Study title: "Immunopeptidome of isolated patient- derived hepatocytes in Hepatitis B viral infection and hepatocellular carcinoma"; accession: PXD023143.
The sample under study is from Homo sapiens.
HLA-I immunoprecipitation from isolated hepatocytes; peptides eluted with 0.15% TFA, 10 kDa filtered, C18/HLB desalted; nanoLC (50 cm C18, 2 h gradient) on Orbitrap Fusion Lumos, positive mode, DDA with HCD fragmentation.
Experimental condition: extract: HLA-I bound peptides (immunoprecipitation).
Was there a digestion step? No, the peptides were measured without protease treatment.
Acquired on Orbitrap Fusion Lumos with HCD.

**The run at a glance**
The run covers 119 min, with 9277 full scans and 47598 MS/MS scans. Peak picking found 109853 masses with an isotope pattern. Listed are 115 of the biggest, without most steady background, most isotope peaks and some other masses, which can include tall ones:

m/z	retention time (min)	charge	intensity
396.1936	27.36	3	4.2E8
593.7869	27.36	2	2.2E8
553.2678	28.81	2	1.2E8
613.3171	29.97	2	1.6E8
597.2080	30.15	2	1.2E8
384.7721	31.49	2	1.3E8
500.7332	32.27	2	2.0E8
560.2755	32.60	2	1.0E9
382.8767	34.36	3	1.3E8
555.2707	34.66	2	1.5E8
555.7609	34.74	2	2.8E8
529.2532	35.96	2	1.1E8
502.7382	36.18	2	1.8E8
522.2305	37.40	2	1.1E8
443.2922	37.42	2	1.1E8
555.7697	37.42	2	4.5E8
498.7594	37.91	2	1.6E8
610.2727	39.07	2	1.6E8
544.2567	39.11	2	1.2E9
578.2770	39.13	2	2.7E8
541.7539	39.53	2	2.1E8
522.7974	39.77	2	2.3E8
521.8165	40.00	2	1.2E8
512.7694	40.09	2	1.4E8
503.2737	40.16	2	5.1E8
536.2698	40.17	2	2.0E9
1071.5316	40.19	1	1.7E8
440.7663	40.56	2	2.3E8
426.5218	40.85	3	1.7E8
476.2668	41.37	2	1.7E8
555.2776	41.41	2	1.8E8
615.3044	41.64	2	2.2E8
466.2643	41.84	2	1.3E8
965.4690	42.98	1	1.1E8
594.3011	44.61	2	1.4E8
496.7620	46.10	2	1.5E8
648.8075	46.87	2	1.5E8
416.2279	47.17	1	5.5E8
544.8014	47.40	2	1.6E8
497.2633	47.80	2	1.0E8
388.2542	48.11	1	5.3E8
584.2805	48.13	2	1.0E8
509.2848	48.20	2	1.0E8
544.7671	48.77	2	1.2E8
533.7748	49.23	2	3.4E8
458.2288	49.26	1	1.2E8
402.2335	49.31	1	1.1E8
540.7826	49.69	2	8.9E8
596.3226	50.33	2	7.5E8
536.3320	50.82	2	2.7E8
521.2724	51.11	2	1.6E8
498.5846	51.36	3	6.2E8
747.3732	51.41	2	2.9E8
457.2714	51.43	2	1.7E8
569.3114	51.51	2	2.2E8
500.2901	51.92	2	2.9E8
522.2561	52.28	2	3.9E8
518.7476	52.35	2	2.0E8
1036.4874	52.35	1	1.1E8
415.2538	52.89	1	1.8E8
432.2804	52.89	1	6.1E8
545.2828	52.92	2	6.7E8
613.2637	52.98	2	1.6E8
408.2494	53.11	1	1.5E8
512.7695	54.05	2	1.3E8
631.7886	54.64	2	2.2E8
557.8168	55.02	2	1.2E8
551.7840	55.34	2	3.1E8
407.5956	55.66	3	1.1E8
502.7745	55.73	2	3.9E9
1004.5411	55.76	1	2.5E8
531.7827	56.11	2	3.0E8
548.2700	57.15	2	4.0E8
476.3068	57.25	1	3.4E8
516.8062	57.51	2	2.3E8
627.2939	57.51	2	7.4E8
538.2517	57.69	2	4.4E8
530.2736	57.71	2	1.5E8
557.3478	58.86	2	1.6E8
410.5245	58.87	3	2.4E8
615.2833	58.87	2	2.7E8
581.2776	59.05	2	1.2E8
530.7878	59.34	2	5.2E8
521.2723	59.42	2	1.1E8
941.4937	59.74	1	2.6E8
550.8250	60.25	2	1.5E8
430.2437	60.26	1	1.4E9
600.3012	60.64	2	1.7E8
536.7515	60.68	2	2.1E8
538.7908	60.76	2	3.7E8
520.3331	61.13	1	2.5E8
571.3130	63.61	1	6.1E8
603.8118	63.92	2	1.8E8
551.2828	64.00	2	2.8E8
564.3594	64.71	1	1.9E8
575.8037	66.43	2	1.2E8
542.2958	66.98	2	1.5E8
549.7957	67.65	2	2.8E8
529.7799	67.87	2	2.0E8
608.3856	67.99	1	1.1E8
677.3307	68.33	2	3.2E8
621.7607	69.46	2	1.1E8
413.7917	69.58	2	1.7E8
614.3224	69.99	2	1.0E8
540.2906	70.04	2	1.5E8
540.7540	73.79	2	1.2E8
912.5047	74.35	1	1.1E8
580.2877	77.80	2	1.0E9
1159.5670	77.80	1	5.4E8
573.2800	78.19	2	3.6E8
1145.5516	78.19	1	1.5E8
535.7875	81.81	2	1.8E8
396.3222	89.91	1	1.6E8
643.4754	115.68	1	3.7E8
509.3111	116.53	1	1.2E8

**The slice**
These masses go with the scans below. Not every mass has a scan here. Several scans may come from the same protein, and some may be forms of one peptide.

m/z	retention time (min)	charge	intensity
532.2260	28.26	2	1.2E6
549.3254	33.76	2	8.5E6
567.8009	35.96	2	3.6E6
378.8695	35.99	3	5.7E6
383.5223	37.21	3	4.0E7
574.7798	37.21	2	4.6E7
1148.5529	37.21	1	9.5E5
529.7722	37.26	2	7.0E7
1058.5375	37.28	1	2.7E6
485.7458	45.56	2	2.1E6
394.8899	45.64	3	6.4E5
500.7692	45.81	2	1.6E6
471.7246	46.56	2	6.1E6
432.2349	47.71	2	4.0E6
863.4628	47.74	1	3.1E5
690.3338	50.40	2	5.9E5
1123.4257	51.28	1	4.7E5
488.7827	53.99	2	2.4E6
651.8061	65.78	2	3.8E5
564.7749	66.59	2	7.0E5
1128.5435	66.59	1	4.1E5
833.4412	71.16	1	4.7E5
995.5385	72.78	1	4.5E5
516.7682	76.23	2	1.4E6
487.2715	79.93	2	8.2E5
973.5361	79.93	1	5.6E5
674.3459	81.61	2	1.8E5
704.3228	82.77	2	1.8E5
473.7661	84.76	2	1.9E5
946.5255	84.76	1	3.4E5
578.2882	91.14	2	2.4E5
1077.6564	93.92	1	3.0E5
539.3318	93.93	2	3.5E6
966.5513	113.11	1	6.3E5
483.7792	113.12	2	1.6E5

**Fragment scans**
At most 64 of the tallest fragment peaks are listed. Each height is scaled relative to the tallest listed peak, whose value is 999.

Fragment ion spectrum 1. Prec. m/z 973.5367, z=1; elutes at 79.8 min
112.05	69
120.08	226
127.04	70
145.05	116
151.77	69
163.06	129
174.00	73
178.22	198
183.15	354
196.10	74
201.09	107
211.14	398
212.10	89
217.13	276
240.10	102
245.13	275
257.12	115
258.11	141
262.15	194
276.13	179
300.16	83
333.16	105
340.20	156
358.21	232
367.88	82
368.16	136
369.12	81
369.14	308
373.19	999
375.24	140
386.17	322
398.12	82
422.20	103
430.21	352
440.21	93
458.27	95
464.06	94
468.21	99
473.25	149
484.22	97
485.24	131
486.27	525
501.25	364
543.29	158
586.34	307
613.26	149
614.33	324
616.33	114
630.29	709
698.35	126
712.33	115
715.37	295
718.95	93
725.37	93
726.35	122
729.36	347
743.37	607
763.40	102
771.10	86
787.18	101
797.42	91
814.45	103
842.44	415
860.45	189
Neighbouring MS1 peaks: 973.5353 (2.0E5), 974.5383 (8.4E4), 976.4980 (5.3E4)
Peak assignments: y6 616.33; y7 +F 763.40; y8 +P 860.45; b2 +LP 211.14; b3 +F 358.21; b4 +Q 486.27; b5 +G 543.29; b6 +A 614.33; b7 +E 743.37; b8 +V 842.44; b7-18 725.37; b7-17 726.35; a2 183.15; a4 458.27; a6 586.34; a7 715.37; a8 814.45; int GAE-18 240.10; int QGA 257.12; int GAE 258.11; int AEV 300.16; int FQG 333.16; int PFQ 373.19; int QGAE 386.17; int PFQG 430.21; int PFQGA 501.25; int PFQGAE 630.29; immonium F 120.08
Call: LPFQGAEVL
Certainty: 98%

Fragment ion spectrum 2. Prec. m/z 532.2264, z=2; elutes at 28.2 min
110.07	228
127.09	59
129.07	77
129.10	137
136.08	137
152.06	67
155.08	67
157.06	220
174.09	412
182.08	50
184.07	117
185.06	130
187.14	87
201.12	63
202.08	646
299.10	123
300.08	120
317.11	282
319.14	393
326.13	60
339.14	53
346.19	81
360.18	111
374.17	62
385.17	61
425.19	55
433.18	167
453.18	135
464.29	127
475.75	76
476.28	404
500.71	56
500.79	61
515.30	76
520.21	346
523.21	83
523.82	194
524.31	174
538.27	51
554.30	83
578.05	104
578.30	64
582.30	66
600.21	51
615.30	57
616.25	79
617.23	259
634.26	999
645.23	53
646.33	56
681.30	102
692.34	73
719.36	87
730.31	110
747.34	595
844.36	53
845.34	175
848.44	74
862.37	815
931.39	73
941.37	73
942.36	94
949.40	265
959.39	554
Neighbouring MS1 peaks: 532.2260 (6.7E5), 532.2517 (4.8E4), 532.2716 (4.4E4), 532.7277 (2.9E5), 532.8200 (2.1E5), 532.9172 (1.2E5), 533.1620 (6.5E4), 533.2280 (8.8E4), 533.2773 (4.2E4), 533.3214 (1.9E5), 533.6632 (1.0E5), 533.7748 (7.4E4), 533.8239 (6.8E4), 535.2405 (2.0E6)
Peak assignments: y1 +Y 182.08; y2 +H 319.14; y3 +N 433.18; y4 +S 520.21; y5 +N 634.26; y6 +I 747.34; y6(2+) 374.17; y7 +D 862.37; y8 +S 949.40; b2 +NS 202.08; b3 +D 317.11; y5-18 616.25; y5-17 617.23; y6-17 730.31; y7-18 844.36; y7-17 845.34; y8-18 931.39; b2-18 184.07; b2-17 185.06; b3-18 299.10; b3-17 300.08; a2 174.09; p-18(2+) 523.21; int SNH 339.14; int NSNH 453.18; immonium H 110.07; immonium Y 136.08
Call: NSDINSNHY
Certainty: 99%

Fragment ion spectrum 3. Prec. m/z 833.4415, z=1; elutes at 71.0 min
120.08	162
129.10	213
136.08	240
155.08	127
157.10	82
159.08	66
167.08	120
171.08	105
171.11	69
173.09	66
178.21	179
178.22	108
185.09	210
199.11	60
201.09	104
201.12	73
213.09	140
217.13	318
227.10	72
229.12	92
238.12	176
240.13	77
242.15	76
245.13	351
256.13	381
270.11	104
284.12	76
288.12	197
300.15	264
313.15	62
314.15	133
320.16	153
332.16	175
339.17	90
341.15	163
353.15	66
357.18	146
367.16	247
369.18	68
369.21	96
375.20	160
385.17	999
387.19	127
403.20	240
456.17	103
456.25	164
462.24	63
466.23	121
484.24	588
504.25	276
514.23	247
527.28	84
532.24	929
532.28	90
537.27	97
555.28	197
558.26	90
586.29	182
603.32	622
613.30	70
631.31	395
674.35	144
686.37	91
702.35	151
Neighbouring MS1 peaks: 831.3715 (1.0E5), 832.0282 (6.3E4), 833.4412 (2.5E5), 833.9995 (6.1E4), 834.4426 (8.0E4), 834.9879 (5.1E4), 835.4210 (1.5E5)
Peak assignments: y7 686.37; b2 +FP 245.13; b3 +S 332.16; b4 +A 403.20; b5 +E 532.24; b6 +V 631.31; b7 +A 702.35; b5-18 514.23; b6-18 613.30; a2 217.13; a4 375.20; a5 504.25; a6 603.32; a7 674.35; int PSA-18 238.12; int PSA 256.13; int SAE-18 270.11; int SAE 288.12; int AEV 300.15; int PSAE 385.17; int SAEV 387.19; int PSAEV 484.24; int PSAEVA 555.28; immonium F 120.08
Call: FPSAEVAL
Certainty: 99%

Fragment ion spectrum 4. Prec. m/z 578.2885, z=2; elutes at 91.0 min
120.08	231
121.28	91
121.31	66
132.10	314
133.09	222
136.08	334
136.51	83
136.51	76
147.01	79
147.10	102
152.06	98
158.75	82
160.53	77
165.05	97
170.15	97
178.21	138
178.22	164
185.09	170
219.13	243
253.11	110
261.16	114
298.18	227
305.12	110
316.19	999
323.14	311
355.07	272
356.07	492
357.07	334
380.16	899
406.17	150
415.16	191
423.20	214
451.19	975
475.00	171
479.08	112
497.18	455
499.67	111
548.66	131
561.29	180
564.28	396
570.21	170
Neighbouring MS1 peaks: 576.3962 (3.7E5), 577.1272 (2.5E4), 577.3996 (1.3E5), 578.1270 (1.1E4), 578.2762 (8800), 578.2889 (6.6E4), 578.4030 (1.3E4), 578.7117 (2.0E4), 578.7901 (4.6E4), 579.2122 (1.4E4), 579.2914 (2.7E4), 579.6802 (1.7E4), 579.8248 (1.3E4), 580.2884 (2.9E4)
Peak assignments: y1 +L 132.10; y2 +S 219.13; y3 +P 316.19; b3 +(pyro)-QPN 323.14; b4 +G 380.16; b5 +A 451.19; b6 +I 564.28; y3-18 298.18; b3-18 305.12; a5 423.20; int PS 185.09; int IF 261.16; immonium F 120.08
Call: (pyro)-QPNGAIFEPSL
Certainty: 99%

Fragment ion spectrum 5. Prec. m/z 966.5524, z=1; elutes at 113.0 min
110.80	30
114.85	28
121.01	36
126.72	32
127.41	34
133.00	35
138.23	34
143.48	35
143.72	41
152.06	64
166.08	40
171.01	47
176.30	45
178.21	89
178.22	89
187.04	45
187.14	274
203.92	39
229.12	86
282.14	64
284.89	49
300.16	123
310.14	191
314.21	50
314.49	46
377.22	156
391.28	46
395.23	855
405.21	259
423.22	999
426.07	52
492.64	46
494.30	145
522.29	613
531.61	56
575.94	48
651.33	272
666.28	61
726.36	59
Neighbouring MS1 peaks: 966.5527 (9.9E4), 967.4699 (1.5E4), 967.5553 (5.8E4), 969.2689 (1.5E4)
Peak assignments: b3 +(pyro)-QPT 310.14; b4 +I 423.22; b5 +V 522.29; b6 +E 651.33; b4-18 405.21; a3 282.14; a4 395.23; a5 494.30; int VE 229.12; int VEA 300.16; int TIV 314.21
Call: (pyro)-QPTIVEALL
Certainty: 98%

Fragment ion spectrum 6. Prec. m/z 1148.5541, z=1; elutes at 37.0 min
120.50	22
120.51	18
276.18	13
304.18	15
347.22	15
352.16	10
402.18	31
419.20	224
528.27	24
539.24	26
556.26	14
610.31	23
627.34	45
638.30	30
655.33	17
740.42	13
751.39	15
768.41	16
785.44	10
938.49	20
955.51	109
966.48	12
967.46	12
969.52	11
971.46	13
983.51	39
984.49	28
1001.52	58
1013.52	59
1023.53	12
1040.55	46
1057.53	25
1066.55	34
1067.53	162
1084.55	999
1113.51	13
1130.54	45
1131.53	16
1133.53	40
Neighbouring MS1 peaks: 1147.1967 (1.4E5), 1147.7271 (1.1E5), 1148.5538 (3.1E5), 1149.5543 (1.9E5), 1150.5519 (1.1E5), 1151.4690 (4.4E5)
Peak assignments: b2 +RF 304.18; b3 +D 419.20; b4 +H 556.26; b5 +V 655.33; b6 +I 768.41; b8 +TN 983.51; b4-17 539.24; b5-17 638.30; b6-17 751.39; b8-17 966.48; a2 276.18; a4 528.27; a5 627.34; a6 740.42; a8 955.51; p-64 1084.55; p-18 1130.54; p-17 1131.53; int DHV 352.16
Call: RFDHVITNM(ox)
Certainty: 99%

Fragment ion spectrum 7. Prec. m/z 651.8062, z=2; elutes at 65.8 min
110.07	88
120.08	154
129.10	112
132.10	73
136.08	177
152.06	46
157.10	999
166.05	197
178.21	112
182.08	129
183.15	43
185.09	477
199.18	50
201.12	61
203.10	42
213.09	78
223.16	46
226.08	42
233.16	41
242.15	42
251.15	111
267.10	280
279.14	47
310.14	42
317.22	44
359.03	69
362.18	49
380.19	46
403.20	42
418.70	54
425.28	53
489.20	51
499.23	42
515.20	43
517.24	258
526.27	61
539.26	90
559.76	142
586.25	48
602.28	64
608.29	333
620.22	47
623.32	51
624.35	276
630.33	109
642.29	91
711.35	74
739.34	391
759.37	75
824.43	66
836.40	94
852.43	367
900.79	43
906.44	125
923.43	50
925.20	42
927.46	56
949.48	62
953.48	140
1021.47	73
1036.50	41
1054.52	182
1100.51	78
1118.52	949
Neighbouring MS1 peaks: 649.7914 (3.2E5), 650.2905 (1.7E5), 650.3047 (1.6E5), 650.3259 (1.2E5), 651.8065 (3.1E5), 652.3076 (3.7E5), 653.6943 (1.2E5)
Peak assignments: y1 +M(ox) 166.05; y2 +T 267.10; y3 +I 380.19; y4 +H 517.24; y5 +I 630.33; y6 +E 759.37; y7 +F 906.44; y8 +D 1021.47; y9 +P 1118.52; y9(2+) 559.76; y10(2+) +P 608.29; b2 +SP 185.09; b8 923.43; y2-64 203.10; y3-18 362.18; y4-18 499.23; y9-64 1054.52; y9-18 1100.51; a2 157.10; int PD 213.09; int IH-28 223.16; int IH 251.15; int PPD 310.14; int PDFE 489.20; int PPDFE 586.25; int PDFEI 602.28; int PDFEIH 739.34; immonium H 110.07; immonium F 120.08
Call: SPPDFEIHITM(ox)
Certainty: 99%

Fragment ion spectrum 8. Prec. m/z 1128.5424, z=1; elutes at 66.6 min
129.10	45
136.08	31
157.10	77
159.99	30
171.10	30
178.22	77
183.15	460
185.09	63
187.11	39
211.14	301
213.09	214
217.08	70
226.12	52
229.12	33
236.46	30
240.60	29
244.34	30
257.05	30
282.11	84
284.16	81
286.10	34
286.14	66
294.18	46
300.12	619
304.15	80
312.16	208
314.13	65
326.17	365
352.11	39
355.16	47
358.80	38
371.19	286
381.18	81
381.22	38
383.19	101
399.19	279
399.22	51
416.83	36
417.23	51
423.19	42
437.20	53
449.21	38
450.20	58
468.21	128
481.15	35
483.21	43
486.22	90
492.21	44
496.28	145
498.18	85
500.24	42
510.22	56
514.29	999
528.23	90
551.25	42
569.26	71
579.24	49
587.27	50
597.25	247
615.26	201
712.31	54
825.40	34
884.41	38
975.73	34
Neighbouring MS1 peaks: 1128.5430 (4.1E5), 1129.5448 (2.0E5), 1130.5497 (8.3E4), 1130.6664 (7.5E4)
Peak assignments: y3 +DGL 304.15; y4 +I 417.23; y5 +P 514.29; b2 +SP 185.09; b3 +D 300.12; b4 +V 399.19; b5 +S 486.22; b6 +E 615.26; b7 +P 712.31; b8 +I 825.40; y3-18 286.14; y4-18 399.22; y5-18 496.28; b5-18 468.21; b6-18 597.25; a2 157.10; a4 371.19; a6 587.27; int PI-28 183.15; int VS 187.11; int PI 211.14; int PD 213.09; int SE 217.08; int ID 229.12; int PDV 312.16; int SEP 314.13; int PID 326.17; int PIDG 383.19; int PDVSE 528.23
Call: SPDVSEPIDGL
Certainty: 99%

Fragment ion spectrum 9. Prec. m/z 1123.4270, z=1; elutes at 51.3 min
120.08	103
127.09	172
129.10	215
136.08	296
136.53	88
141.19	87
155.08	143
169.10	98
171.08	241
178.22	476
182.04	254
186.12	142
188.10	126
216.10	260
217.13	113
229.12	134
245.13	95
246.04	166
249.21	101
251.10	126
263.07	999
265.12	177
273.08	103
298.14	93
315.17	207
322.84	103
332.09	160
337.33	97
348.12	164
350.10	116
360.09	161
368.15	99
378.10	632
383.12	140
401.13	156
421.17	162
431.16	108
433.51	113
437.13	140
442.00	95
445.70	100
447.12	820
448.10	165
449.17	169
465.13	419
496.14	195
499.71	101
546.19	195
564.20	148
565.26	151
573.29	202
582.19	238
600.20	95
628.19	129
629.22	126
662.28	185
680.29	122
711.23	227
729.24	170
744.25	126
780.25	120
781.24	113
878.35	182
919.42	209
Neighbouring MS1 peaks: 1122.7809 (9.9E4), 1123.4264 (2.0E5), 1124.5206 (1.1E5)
Peak assignments: b2 +DM(ox) 263.07; b3 +D 378.10; b4 +S 465.13; b5 +Y 628.19; b6 +T 729.24; b4-64 401.13; b4-18 447.12; b5-64 564.20; b6-18 711.23; b8-64 878.35; a3 350.10; a4 437.13; a5 600.20; int TNV 315.17; immonium Y 136.08
Call: DM(ox)DSYTNVY
Certainty: 99%

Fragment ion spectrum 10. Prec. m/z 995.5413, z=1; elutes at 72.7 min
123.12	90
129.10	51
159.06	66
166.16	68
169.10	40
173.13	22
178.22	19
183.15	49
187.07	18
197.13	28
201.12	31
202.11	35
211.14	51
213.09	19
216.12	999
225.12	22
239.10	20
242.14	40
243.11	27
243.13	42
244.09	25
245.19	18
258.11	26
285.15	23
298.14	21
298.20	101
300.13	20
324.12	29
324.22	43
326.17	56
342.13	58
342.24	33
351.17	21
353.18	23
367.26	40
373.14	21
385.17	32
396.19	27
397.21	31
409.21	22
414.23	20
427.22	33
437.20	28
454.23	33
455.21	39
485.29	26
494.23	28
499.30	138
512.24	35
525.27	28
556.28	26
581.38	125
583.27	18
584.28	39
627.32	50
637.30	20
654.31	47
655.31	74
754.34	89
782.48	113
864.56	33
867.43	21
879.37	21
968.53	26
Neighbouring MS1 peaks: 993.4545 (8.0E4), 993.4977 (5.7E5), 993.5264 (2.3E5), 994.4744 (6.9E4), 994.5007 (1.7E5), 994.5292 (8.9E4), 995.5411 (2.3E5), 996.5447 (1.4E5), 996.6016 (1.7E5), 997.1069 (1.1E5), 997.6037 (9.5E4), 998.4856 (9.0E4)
Peak assignments: y2 +LL 245.19; y3 +P 342.24; b2 +AP 169.10; b4 +LD 397.21; b5 +Q 525.27; b6 +E 654.31
Call: APLDQEPLL
Certainty: 90%

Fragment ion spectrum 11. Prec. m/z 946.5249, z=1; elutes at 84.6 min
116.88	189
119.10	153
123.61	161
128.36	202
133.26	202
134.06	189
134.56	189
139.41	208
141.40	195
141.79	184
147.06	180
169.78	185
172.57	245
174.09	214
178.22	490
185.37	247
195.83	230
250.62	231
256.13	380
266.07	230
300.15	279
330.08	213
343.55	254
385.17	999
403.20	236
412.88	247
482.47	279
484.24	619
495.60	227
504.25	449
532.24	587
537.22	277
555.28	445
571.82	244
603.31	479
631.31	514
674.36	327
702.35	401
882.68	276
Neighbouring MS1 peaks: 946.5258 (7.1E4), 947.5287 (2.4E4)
Against scan 3, the neutral mass is about 113.08 Da heavier. The peaks in common include that scan's b4, b5, b6 and b7.
Peak assignments: b4 403.20; b5 +E 532.24; b6 +V 631.31; b7 +A 702.35; a5 504.25; a6 603.31
Call: FPSAEVALL
Certainty: 85%
Runners-up: something unlisted, probability 15%

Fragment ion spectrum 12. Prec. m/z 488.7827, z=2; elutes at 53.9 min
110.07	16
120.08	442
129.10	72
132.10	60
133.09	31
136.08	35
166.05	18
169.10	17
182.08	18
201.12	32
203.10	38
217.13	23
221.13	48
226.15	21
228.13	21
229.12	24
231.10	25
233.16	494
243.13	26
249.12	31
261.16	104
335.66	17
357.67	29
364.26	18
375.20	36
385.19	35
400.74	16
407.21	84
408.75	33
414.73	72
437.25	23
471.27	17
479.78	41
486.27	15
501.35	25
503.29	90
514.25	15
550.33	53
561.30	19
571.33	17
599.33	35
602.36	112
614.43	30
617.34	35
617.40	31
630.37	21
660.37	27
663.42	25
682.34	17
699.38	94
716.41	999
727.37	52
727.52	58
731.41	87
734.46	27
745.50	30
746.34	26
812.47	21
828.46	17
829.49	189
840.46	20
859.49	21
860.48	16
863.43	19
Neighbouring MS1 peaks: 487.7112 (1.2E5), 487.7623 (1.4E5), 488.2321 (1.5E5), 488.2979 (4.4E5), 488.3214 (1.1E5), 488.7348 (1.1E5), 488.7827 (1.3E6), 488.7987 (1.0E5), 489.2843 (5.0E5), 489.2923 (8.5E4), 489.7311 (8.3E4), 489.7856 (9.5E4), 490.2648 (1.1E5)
Peak assignments: y4 503.29; y5 +V 602.36; y6 +N 716.41; y7 +L 829.49; b2 +FL 261.16; b3 +N 375.20; b5 +VR 630.37; y2-18 228.13; y2-17 229.12; y4-17 486.27; y6-17 699.38; y7-17 812.47; a2 233.16; p-18(2+) 479.78; int NVRT 471.27; immonium F 120.08
Call: FLNVRTQV
Certainty: 99%

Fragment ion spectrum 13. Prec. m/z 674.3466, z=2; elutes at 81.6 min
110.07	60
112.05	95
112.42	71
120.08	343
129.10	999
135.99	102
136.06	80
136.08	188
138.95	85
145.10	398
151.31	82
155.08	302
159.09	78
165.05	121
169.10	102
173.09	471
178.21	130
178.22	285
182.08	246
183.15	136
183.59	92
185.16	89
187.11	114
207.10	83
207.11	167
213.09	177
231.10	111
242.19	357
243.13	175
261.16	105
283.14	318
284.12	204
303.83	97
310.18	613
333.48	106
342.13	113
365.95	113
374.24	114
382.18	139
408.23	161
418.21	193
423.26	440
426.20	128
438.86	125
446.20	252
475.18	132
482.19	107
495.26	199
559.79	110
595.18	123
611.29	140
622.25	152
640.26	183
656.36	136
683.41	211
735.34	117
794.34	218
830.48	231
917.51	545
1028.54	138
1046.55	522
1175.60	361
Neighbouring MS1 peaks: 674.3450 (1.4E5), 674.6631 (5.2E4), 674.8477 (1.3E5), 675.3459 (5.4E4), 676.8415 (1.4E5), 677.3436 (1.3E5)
Peak assignments: y1 +Y 182.08; y2 +K 310.18; y3 +L 423.26; y5 +FI 683.41; y6 +F 830.48; y7 +S 917.51; y8 +E 1046.55; y9 +E 1175.60; b2 +AT 173.09; y8-18 1028.54; b2-18 155.08; b3-18 284.12; b7-18 794.34; a2 145.10; int TE-18 213.09; int TE 231.10; int LK 242.19; int FI 261.16; int FIL 374.24; int SFF 382.18; int FFI 408.23; int SFFI 495.26; immonium F 120.08; immonium Y 136.08
Call: ATEESFFILKY
Certainty: 99%

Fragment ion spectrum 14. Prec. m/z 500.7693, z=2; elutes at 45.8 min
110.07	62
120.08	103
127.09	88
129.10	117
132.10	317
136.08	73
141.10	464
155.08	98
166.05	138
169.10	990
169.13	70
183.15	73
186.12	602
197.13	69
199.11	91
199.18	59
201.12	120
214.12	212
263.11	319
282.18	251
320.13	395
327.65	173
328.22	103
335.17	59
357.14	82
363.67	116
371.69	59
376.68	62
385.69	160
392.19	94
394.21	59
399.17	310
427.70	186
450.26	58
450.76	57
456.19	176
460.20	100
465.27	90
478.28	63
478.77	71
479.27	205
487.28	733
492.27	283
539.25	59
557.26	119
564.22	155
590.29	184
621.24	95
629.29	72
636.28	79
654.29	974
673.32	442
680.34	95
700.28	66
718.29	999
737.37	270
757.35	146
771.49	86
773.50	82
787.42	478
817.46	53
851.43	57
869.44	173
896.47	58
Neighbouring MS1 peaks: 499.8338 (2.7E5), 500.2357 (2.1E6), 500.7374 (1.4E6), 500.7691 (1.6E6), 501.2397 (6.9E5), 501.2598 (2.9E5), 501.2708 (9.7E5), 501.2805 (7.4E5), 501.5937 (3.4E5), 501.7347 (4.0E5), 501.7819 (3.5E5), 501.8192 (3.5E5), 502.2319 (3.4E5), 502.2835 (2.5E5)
Peak assignments: y1 +L 132.10; y3 +PV 328.22; y7 787.42; y7(2+) 394.21; b2 +NV 214.12; b6 673.32; b7(2+) +P 385.69; b8 +V 869.44; b7-18(2+) 376.68; b8-18 851.43; a2 186.12; int DKDT 460.20
Call: NVDKDTPVL
Certainty: 90%

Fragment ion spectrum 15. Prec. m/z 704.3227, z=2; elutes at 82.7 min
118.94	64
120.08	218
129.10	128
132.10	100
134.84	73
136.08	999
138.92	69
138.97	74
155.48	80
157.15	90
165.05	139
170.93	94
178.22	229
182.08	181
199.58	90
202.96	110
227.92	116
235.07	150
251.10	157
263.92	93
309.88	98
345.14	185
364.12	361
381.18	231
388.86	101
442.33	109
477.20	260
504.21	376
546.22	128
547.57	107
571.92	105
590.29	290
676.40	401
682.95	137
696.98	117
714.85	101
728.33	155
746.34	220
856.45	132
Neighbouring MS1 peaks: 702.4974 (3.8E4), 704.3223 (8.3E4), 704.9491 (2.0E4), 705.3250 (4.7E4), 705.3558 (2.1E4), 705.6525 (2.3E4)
Peak assignments: y1 +Y 182.08; y2 +Y 345.14; b2 +M(ox)S 235.07; b3 +E 364.12; b4 +L 477.20; b5 +I 590.29; b7-18 746.34; immonium Y 136.08
Call: M(ox)SELISSIADYY
Certainty: 99%

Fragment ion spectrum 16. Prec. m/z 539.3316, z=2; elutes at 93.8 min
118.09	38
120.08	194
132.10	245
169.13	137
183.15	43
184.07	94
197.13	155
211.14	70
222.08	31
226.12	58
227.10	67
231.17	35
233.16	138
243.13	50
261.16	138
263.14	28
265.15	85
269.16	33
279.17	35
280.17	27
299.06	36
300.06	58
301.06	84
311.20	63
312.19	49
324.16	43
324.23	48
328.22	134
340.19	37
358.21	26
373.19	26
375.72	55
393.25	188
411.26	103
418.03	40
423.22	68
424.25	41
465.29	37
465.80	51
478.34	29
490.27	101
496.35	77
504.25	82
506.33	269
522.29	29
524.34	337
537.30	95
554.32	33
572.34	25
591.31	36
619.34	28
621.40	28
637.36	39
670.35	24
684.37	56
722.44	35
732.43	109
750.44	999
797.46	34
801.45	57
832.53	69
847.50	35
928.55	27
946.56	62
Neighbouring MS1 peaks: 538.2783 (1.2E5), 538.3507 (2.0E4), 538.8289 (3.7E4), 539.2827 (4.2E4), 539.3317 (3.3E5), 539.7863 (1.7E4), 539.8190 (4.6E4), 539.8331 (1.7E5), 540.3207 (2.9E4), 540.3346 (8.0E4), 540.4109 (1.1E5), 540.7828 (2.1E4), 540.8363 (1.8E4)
Peak assignments: y1 +L 132.10; y2 +V 231.17; y3 +P 328.22; y5 +PE 554.32; b2 +LP 211.14; b3 +I 324.23; b4 +S 411.26; b5 +I 524.34; b6 +P 621.40; b7 +E 750.44; b8 +P 847.50; b9 +V 946.56; b4-18 393.25; b5-18 506.33; b7-18 732.43; b9-18 928.55; a2 183.15; a5 496.35; a7 722.44; int PV-28 169.13; int PV 197.13; int PE 227.10; int PEP 324.16; int IPE 340.19; int PEPV 423.22; int PISIPE 637.36
Call: LPISIPEPVL
Certainty: 90%
Runners-up: PLISIPEPVL, probability 5%

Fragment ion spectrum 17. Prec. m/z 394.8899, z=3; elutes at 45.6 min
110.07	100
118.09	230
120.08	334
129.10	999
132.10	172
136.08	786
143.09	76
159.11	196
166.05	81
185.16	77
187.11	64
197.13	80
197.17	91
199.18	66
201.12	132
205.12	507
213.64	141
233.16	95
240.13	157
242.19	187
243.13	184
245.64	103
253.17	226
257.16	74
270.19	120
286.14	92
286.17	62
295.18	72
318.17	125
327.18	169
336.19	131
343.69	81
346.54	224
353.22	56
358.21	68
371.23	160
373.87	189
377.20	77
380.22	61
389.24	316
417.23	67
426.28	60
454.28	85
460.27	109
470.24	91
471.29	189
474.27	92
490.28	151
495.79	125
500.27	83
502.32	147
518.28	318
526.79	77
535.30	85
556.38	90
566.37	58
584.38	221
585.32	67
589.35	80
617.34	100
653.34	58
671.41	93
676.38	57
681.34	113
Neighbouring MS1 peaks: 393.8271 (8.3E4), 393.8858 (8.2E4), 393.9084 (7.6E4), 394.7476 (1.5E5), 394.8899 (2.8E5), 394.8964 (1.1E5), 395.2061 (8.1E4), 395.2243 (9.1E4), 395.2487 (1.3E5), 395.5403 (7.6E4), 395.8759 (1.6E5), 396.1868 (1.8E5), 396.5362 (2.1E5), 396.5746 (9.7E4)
Peak assignments: y1 +L 132.10; y3 +KE 389.24; y4 +I 502.32; b2 +IR 270.19; b3 +M(ox) 417.23; b4 +T 518.28; b5 +Y 681.34; y2-18 243.13; y3-18 371.23; b2-17 253.17; b4-64 454.28; b4-18 500.27; b5-64 617.34; a4 490.28; a5 653.34; immonium Y 136.08
Call: IRM(ox)TYIKEL
Certainty: 99%

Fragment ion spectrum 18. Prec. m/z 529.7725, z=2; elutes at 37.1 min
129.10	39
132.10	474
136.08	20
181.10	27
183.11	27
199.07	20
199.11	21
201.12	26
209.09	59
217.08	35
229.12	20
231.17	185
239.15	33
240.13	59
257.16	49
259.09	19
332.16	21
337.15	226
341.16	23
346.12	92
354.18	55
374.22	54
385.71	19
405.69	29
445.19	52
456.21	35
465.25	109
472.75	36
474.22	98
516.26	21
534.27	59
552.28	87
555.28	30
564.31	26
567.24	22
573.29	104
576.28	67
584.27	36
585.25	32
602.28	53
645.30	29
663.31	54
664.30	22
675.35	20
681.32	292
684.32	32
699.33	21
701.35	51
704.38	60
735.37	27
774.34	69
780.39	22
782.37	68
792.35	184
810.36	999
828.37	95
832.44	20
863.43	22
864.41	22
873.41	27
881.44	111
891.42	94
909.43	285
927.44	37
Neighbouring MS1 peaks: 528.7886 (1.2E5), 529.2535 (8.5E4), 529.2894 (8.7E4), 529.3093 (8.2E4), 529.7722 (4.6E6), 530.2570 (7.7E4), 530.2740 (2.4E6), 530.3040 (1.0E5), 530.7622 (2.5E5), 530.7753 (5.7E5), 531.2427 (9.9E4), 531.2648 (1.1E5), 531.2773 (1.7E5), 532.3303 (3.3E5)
Peak assignments: y1 +L 132.10; y2 +V 231.17; y6 704.38; y7 +Q 832.44; y8(2+) +P 465.25; b6 699.33; b7 +E 828.37; b8 +V 927.44; b2-18 209.09; b3-18 337.15; b5-18 552.28; b6-18 681.32; b6-18(2+) 341.16; b7-18 810.36; b7-18(2+) 405.69; b8-18 909.43; a2 199.11; int SE-18 199.07; int EV-28 201.12; int SE 217.08; int EV 229.12; int QK 257.16; int EE 259.09; int SEE 346.12; int SEEV 445.19; int KSEE 474.22
Call: EPQKSEEVL
Certainty: 99%

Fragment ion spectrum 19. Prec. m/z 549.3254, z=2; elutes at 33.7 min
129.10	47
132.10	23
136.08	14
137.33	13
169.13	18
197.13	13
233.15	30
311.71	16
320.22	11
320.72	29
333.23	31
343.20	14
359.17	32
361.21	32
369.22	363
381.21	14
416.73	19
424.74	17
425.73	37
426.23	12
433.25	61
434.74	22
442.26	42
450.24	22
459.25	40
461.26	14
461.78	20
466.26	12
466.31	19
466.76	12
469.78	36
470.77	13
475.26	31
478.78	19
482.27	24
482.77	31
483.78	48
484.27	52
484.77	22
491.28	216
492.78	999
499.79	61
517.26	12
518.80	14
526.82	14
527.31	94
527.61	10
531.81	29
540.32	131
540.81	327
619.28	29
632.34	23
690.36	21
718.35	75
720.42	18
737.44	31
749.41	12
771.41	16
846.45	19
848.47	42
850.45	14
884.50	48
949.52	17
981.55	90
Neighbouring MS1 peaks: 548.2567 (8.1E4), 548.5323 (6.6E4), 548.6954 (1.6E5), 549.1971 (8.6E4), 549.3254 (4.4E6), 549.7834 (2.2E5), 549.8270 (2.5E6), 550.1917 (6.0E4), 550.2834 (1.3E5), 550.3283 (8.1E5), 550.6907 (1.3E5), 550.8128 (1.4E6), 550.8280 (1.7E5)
Peak assignments: y1 +I 132.10; y2 +T 233.15; y3 +Q 361.21; y5 +RD 632.34; y8(2+) +PLR 499.79; b2 +VP 197.13; b4 +LR 466.31; b5(2+) +R 311.71; b6 +D 737.44; b6(2+) 369.22; b7(2+) +Q 433.25; b8(2+) +T 483.78; y3-18 343.20; y6-17 771.41; y7-17 884.50; y7-18(2+) 442.26; y8-17 981.55; y8-17(2+) 491.28; b6-17 720.42; b7-17 848.47; b7-17(2+) 424.74; b8-17 949.52; b8-17(2+) 475.26; a2 169.13; p-18(2+) 540.32; p-17(2+) 540.81
Call: VPLRRDQTI
Certainty: 99%

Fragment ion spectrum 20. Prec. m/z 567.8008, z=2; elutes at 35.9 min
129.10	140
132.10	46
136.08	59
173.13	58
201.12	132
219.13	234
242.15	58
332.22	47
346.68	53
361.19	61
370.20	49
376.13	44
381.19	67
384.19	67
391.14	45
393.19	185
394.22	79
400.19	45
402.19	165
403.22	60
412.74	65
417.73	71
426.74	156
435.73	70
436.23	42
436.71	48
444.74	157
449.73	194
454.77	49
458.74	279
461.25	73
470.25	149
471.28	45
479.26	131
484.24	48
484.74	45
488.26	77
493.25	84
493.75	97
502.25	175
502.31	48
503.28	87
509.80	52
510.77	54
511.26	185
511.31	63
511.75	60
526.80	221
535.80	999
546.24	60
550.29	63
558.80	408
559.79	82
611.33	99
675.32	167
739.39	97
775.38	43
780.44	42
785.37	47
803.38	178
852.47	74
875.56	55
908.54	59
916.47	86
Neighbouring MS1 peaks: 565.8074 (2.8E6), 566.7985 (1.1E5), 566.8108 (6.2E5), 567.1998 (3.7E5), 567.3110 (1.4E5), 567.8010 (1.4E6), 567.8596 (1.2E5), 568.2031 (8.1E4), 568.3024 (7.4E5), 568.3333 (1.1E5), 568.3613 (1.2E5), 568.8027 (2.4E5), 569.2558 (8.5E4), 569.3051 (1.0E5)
Peak assignments: y1 +L 132.10; y2 +S 219.13; y3 +L 332.22; y8(2+) 503.28; b3 +ENR 400.19; b5 +M(ox)K 675.32; b6 +Q 803.38; b6(2+) 402.19; b7 +L 916.47; b7(2+) 458.74; b8(2+) +S 502.25; y2-18 201.12; y8-64(2+) 471.28; b5-64 611.33; b6-64 739.39; b6-18 785.37; b6-18(2+) 393.19; b7-64 852.47; b7-18(2+) 449.73; b8-18(2+) 493.25; p-64(2+) 535.80; p-18(2+) 558.80; b8-18(2+) isotope 493.75
Call: ENRM(ox)KQLSL
Certainty: 99%

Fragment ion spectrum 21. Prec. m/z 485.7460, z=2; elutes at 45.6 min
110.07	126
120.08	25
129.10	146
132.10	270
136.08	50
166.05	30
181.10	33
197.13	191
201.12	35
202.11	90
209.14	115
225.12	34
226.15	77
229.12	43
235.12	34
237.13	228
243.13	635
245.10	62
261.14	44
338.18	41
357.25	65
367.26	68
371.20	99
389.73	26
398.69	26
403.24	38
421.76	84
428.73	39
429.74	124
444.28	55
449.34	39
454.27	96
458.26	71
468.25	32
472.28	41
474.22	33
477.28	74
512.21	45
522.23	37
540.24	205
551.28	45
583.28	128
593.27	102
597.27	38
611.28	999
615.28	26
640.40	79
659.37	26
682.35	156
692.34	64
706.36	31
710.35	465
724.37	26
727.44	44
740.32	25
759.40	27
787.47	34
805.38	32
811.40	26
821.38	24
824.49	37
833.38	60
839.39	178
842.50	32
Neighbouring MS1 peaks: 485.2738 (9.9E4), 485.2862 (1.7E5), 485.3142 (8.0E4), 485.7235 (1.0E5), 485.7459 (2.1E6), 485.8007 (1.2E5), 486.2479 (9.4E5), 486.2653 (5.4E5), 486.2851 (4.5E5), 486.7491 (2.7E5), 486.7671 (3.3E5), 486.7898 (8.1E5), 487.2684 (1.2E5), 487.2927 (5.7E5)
Peak assignments: y1 +L 132.10; y2 +E 261.14; b2 +HV 237.13; b3 +T 338.18; b5 +SD 540.24; b6 +A 611.28; b7 +V 710.35; b8 +E 839.39; y2-18 243.13; b5-18 522.23; b6-18 593.27; b7-18 692.34; b8-18 821.38; a2 209.14; a6 583.28; a7 682.35; a8 811.40; int VT 201.12; int VE 229.12; immonium H 110.07
Call: HVTSDAVEL
Certainty: 99%
Probably co-isolated: M(ox)PSPVSPKL, 2+, precursor 486.27. Ions: b2 245.10; y3 357.25; y4 444.28; b6 615.28; y6 640.40; y7 727.44; y8 824.49

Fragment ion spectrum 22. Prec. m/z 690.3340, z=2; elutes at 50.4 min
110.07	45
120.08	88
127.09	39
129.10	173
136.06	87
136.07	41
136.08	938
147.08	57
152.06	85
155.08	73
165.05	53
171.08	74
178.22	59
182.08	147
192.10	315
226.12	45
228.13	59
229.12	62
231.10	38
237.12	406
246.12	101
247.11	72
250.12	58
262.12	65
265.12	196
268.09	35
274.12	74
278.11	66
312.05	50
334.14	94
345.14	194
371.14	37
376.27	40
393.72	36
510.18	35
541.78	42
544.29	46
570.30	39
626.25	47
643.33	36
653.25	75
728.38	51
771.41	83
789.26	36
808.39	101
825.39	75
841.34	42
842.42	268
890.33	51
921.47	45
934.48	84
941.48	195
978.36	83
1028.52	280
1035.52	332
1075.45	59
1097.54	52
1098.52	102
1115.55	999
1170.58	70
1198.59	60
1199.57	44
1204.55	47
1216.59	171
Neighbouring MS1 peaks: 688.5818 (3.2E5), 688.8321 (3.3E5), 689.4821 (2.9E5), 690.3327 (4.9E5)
Peak assignments: y1 +Y 182.08; y2 +Y 345.14; y6 842.42; y7 +V 941.48; y8 +S 1028.52; y9 +S 1115.55; y10 +T 1216.59; b2 +YT 265.12; b7 808.39; b8 +L 921.47; b9 +N 1035.52; b10 +Y 1198.59; y6-17 825.39; y9-18 1097.54; y9-17 1098.52; y10-17 1199.57; b2-18 247.11; b3-18 334.14; a2 237.12; a10 1170.58; int LN 228.13; int NY-28 250.12; int NY 278.11; immonium Y 136.08
Call: YTSSVNRLNYY
Certainty: 99%

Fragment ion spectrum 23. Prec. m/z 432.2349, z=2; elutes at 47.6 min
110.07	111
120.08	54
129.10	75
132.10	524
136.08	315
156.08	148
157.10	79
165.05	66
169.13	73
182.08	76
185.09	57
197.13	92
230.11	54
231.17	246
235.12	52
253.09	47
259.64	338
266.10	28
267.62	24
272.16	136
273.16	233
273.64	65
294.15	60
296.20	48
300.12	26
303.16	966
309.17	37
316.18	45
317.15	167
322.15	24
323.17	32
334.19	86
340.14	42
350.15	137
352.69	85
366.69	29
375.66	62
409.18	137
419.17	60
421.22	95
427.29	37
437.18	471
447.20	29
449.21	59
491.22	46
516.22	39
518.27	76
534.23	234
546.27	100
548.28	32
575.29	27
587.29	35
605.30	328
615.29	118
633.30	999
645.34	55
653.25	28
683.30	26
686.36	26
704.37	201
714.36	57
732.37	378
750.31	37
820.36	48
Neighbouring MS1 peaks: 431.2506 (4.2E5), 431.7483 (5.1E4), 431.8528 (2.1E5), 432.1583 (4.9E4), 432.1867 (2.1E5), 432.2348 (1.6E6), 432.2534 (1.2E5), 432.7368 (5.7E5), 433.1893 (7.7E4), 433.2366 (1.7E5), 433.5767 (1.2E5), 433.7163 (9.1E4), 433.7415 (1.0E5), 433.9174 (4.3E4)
Peak assignments: y1 +L 132.10; y2 +V 231.17; y4 +PV 427.29; b2 +SP 185.09; b3 +D 300.12; b4 +H 437.18; b5 +P 534.23; b5(2+) 267.62; b6 +V 633.30; b6(2+) 317.15; b7 +V 732.37; b7(2+) 366.69; b4-18 419.17; b5-18 516.22; b6-18 615.29; b7-18 714.36; a2 157.10; a4 409.18; a6 605.30; a7 704.37; int PV-28 169.13; int PV 197.13; int HP 235.12; int DH 253.09; int PVV 296.20; int HPV 334.19; int PDH 350.15; int PDHP 447.20; int DHPV 449.21; int PDHPV 546.27; int PDHPVV 645.34; immonium H 110.07
Call: SPDHPVVL
Certainty: 99%

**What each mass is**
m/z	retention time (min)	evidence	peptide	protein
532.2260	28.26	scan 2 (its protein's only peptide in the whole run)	NSDINSNHY	AGTPBP1 (rests on one peptide)
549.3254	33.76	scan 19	VPLRRDQTI	C1QB
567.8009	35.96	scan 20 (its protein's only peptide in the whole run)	ENRM(ox)KQLSL	SH3BP5 (rests on one peptide)
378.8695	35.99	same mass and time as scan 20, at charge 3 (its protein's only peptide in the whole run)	ENRM(ox)KQLSL	SH3BP5 (rests on one peptide)
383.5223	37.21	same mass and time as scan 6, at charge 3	RFDHVITNM(ox)	C1QB
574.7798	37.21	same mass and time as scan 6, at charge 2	RFDHVITNM(ox)	C1QB
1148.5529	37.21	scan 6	RFDHVITNM(ox)	C1QB
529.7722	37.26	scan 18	EPQKSEEVL	GLYATL1
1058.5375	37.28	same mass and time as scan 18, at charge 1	EPQKSEEVL	GLYATL1
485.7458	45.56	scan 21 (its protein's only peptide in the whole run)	HVTSDAVEL	TAF1D (rests on one peptide)
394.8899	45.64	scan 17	IRM(ox)TYIKEL	NR3C1
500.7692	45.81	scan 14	NVDKDTPVL	AEBP1
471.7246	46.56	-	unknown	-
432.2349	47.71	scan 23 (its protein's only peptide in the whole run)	SPDHPVVL	BANP (rests on one peptide)
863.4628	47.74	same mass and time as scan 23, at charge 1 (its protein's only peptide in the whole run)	SPDHPVVL	BANP (rests on one peptide)
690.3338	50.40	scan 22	YTSSVNRLNYY	COPB2
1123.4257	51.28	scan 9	DM(ox)DSYTNVY	GLYATL1 (or a close relative)
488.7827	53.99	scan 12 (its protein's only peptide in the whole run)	FLNVRTQV	MYD88 (rests on one peptide)
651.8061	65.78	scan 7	SPPDFEIHITM(ox)	TERF2IP
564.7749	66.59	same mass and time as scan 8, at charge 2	SPDVSEPIDGL	CD36
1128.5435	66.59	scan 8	SPDVSEPIDGL	CD36
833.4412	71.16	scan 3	FPSAEVAL	BLTP3A
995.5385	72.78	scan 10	APLDQEPLL	NEK8
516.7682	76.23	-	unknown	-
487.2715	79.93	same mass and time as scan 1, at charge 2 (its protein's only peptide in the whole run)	LPFQGAEVL	AKAP1 (rests on one peptide)
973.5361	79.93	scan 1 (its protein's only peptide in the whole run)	LPFQGAEVL	AKAP1 (rests on one peptide)
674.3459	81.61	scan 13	ATEESFFILKY	COPB2
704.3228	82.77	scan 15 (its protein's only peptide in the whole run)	M(ox)SELISSIADYY	METTL25 (rests on one peptide)
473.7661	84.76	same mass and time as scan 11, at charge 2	FPSAEVALL	BLTP3A
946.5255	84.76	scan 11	FPSAEVALL	BLTP3A
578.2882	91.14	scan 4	(pyro)-QPNGAIFEPSL	CD36
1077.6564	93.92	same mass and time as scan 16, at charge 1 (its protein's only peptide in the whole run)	LPISIPEPVL	POU2AF1 (rests on one peptide)
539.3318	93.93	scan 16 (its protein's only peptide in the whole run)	LPISIPEPVL	POU2AF1 (rests on one peptide)
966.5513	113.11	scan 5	(pyro)-QPTIVEALL	NEK8
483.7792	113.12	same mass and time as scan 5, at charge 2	(pyro)-QPTIVEALL	NEK8

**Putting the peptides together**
- Scans 3 and 11: 2 peptides of Bridge-like lipid transfer protein family member 3A (BLTP3A, Q6BDS2). These scans cover residues 875-883 of its 1440 residues.
- Scans 4 and 8: 2 peptides of Platelet glycoprotein 4 (CD36, P16671). These scans cover residues 116-126 and 350-360 of its 472 residues.
- Scans 5 and 10: 2 peptides of Serine/threonine-protein kinase Nek8 (NEK8, Q86SG6). These scans cover residues 433-441 and 556-564 of its 692 residues.
- Scans 6 and 19: 2 peptides of Complement C1q subcomponent subunit B (C1QB, P02746). These scans cover residues 132-149 of its 253 residues.
- Scans 9 and 18: 2 peptides of Glycine N-acyltransferase-like protein 1 (GLYATL1, Q969I3). These scans cover residues 67-75 and 81-89 of its 302 residues. 1 of the peptides could also come from a close relative.
- Scans 13 and 22: 2 peptides of Coatomer subunit beta' (COPB2, P35606). These scans cover residues 480-490 and 536-546 of its 906 residues.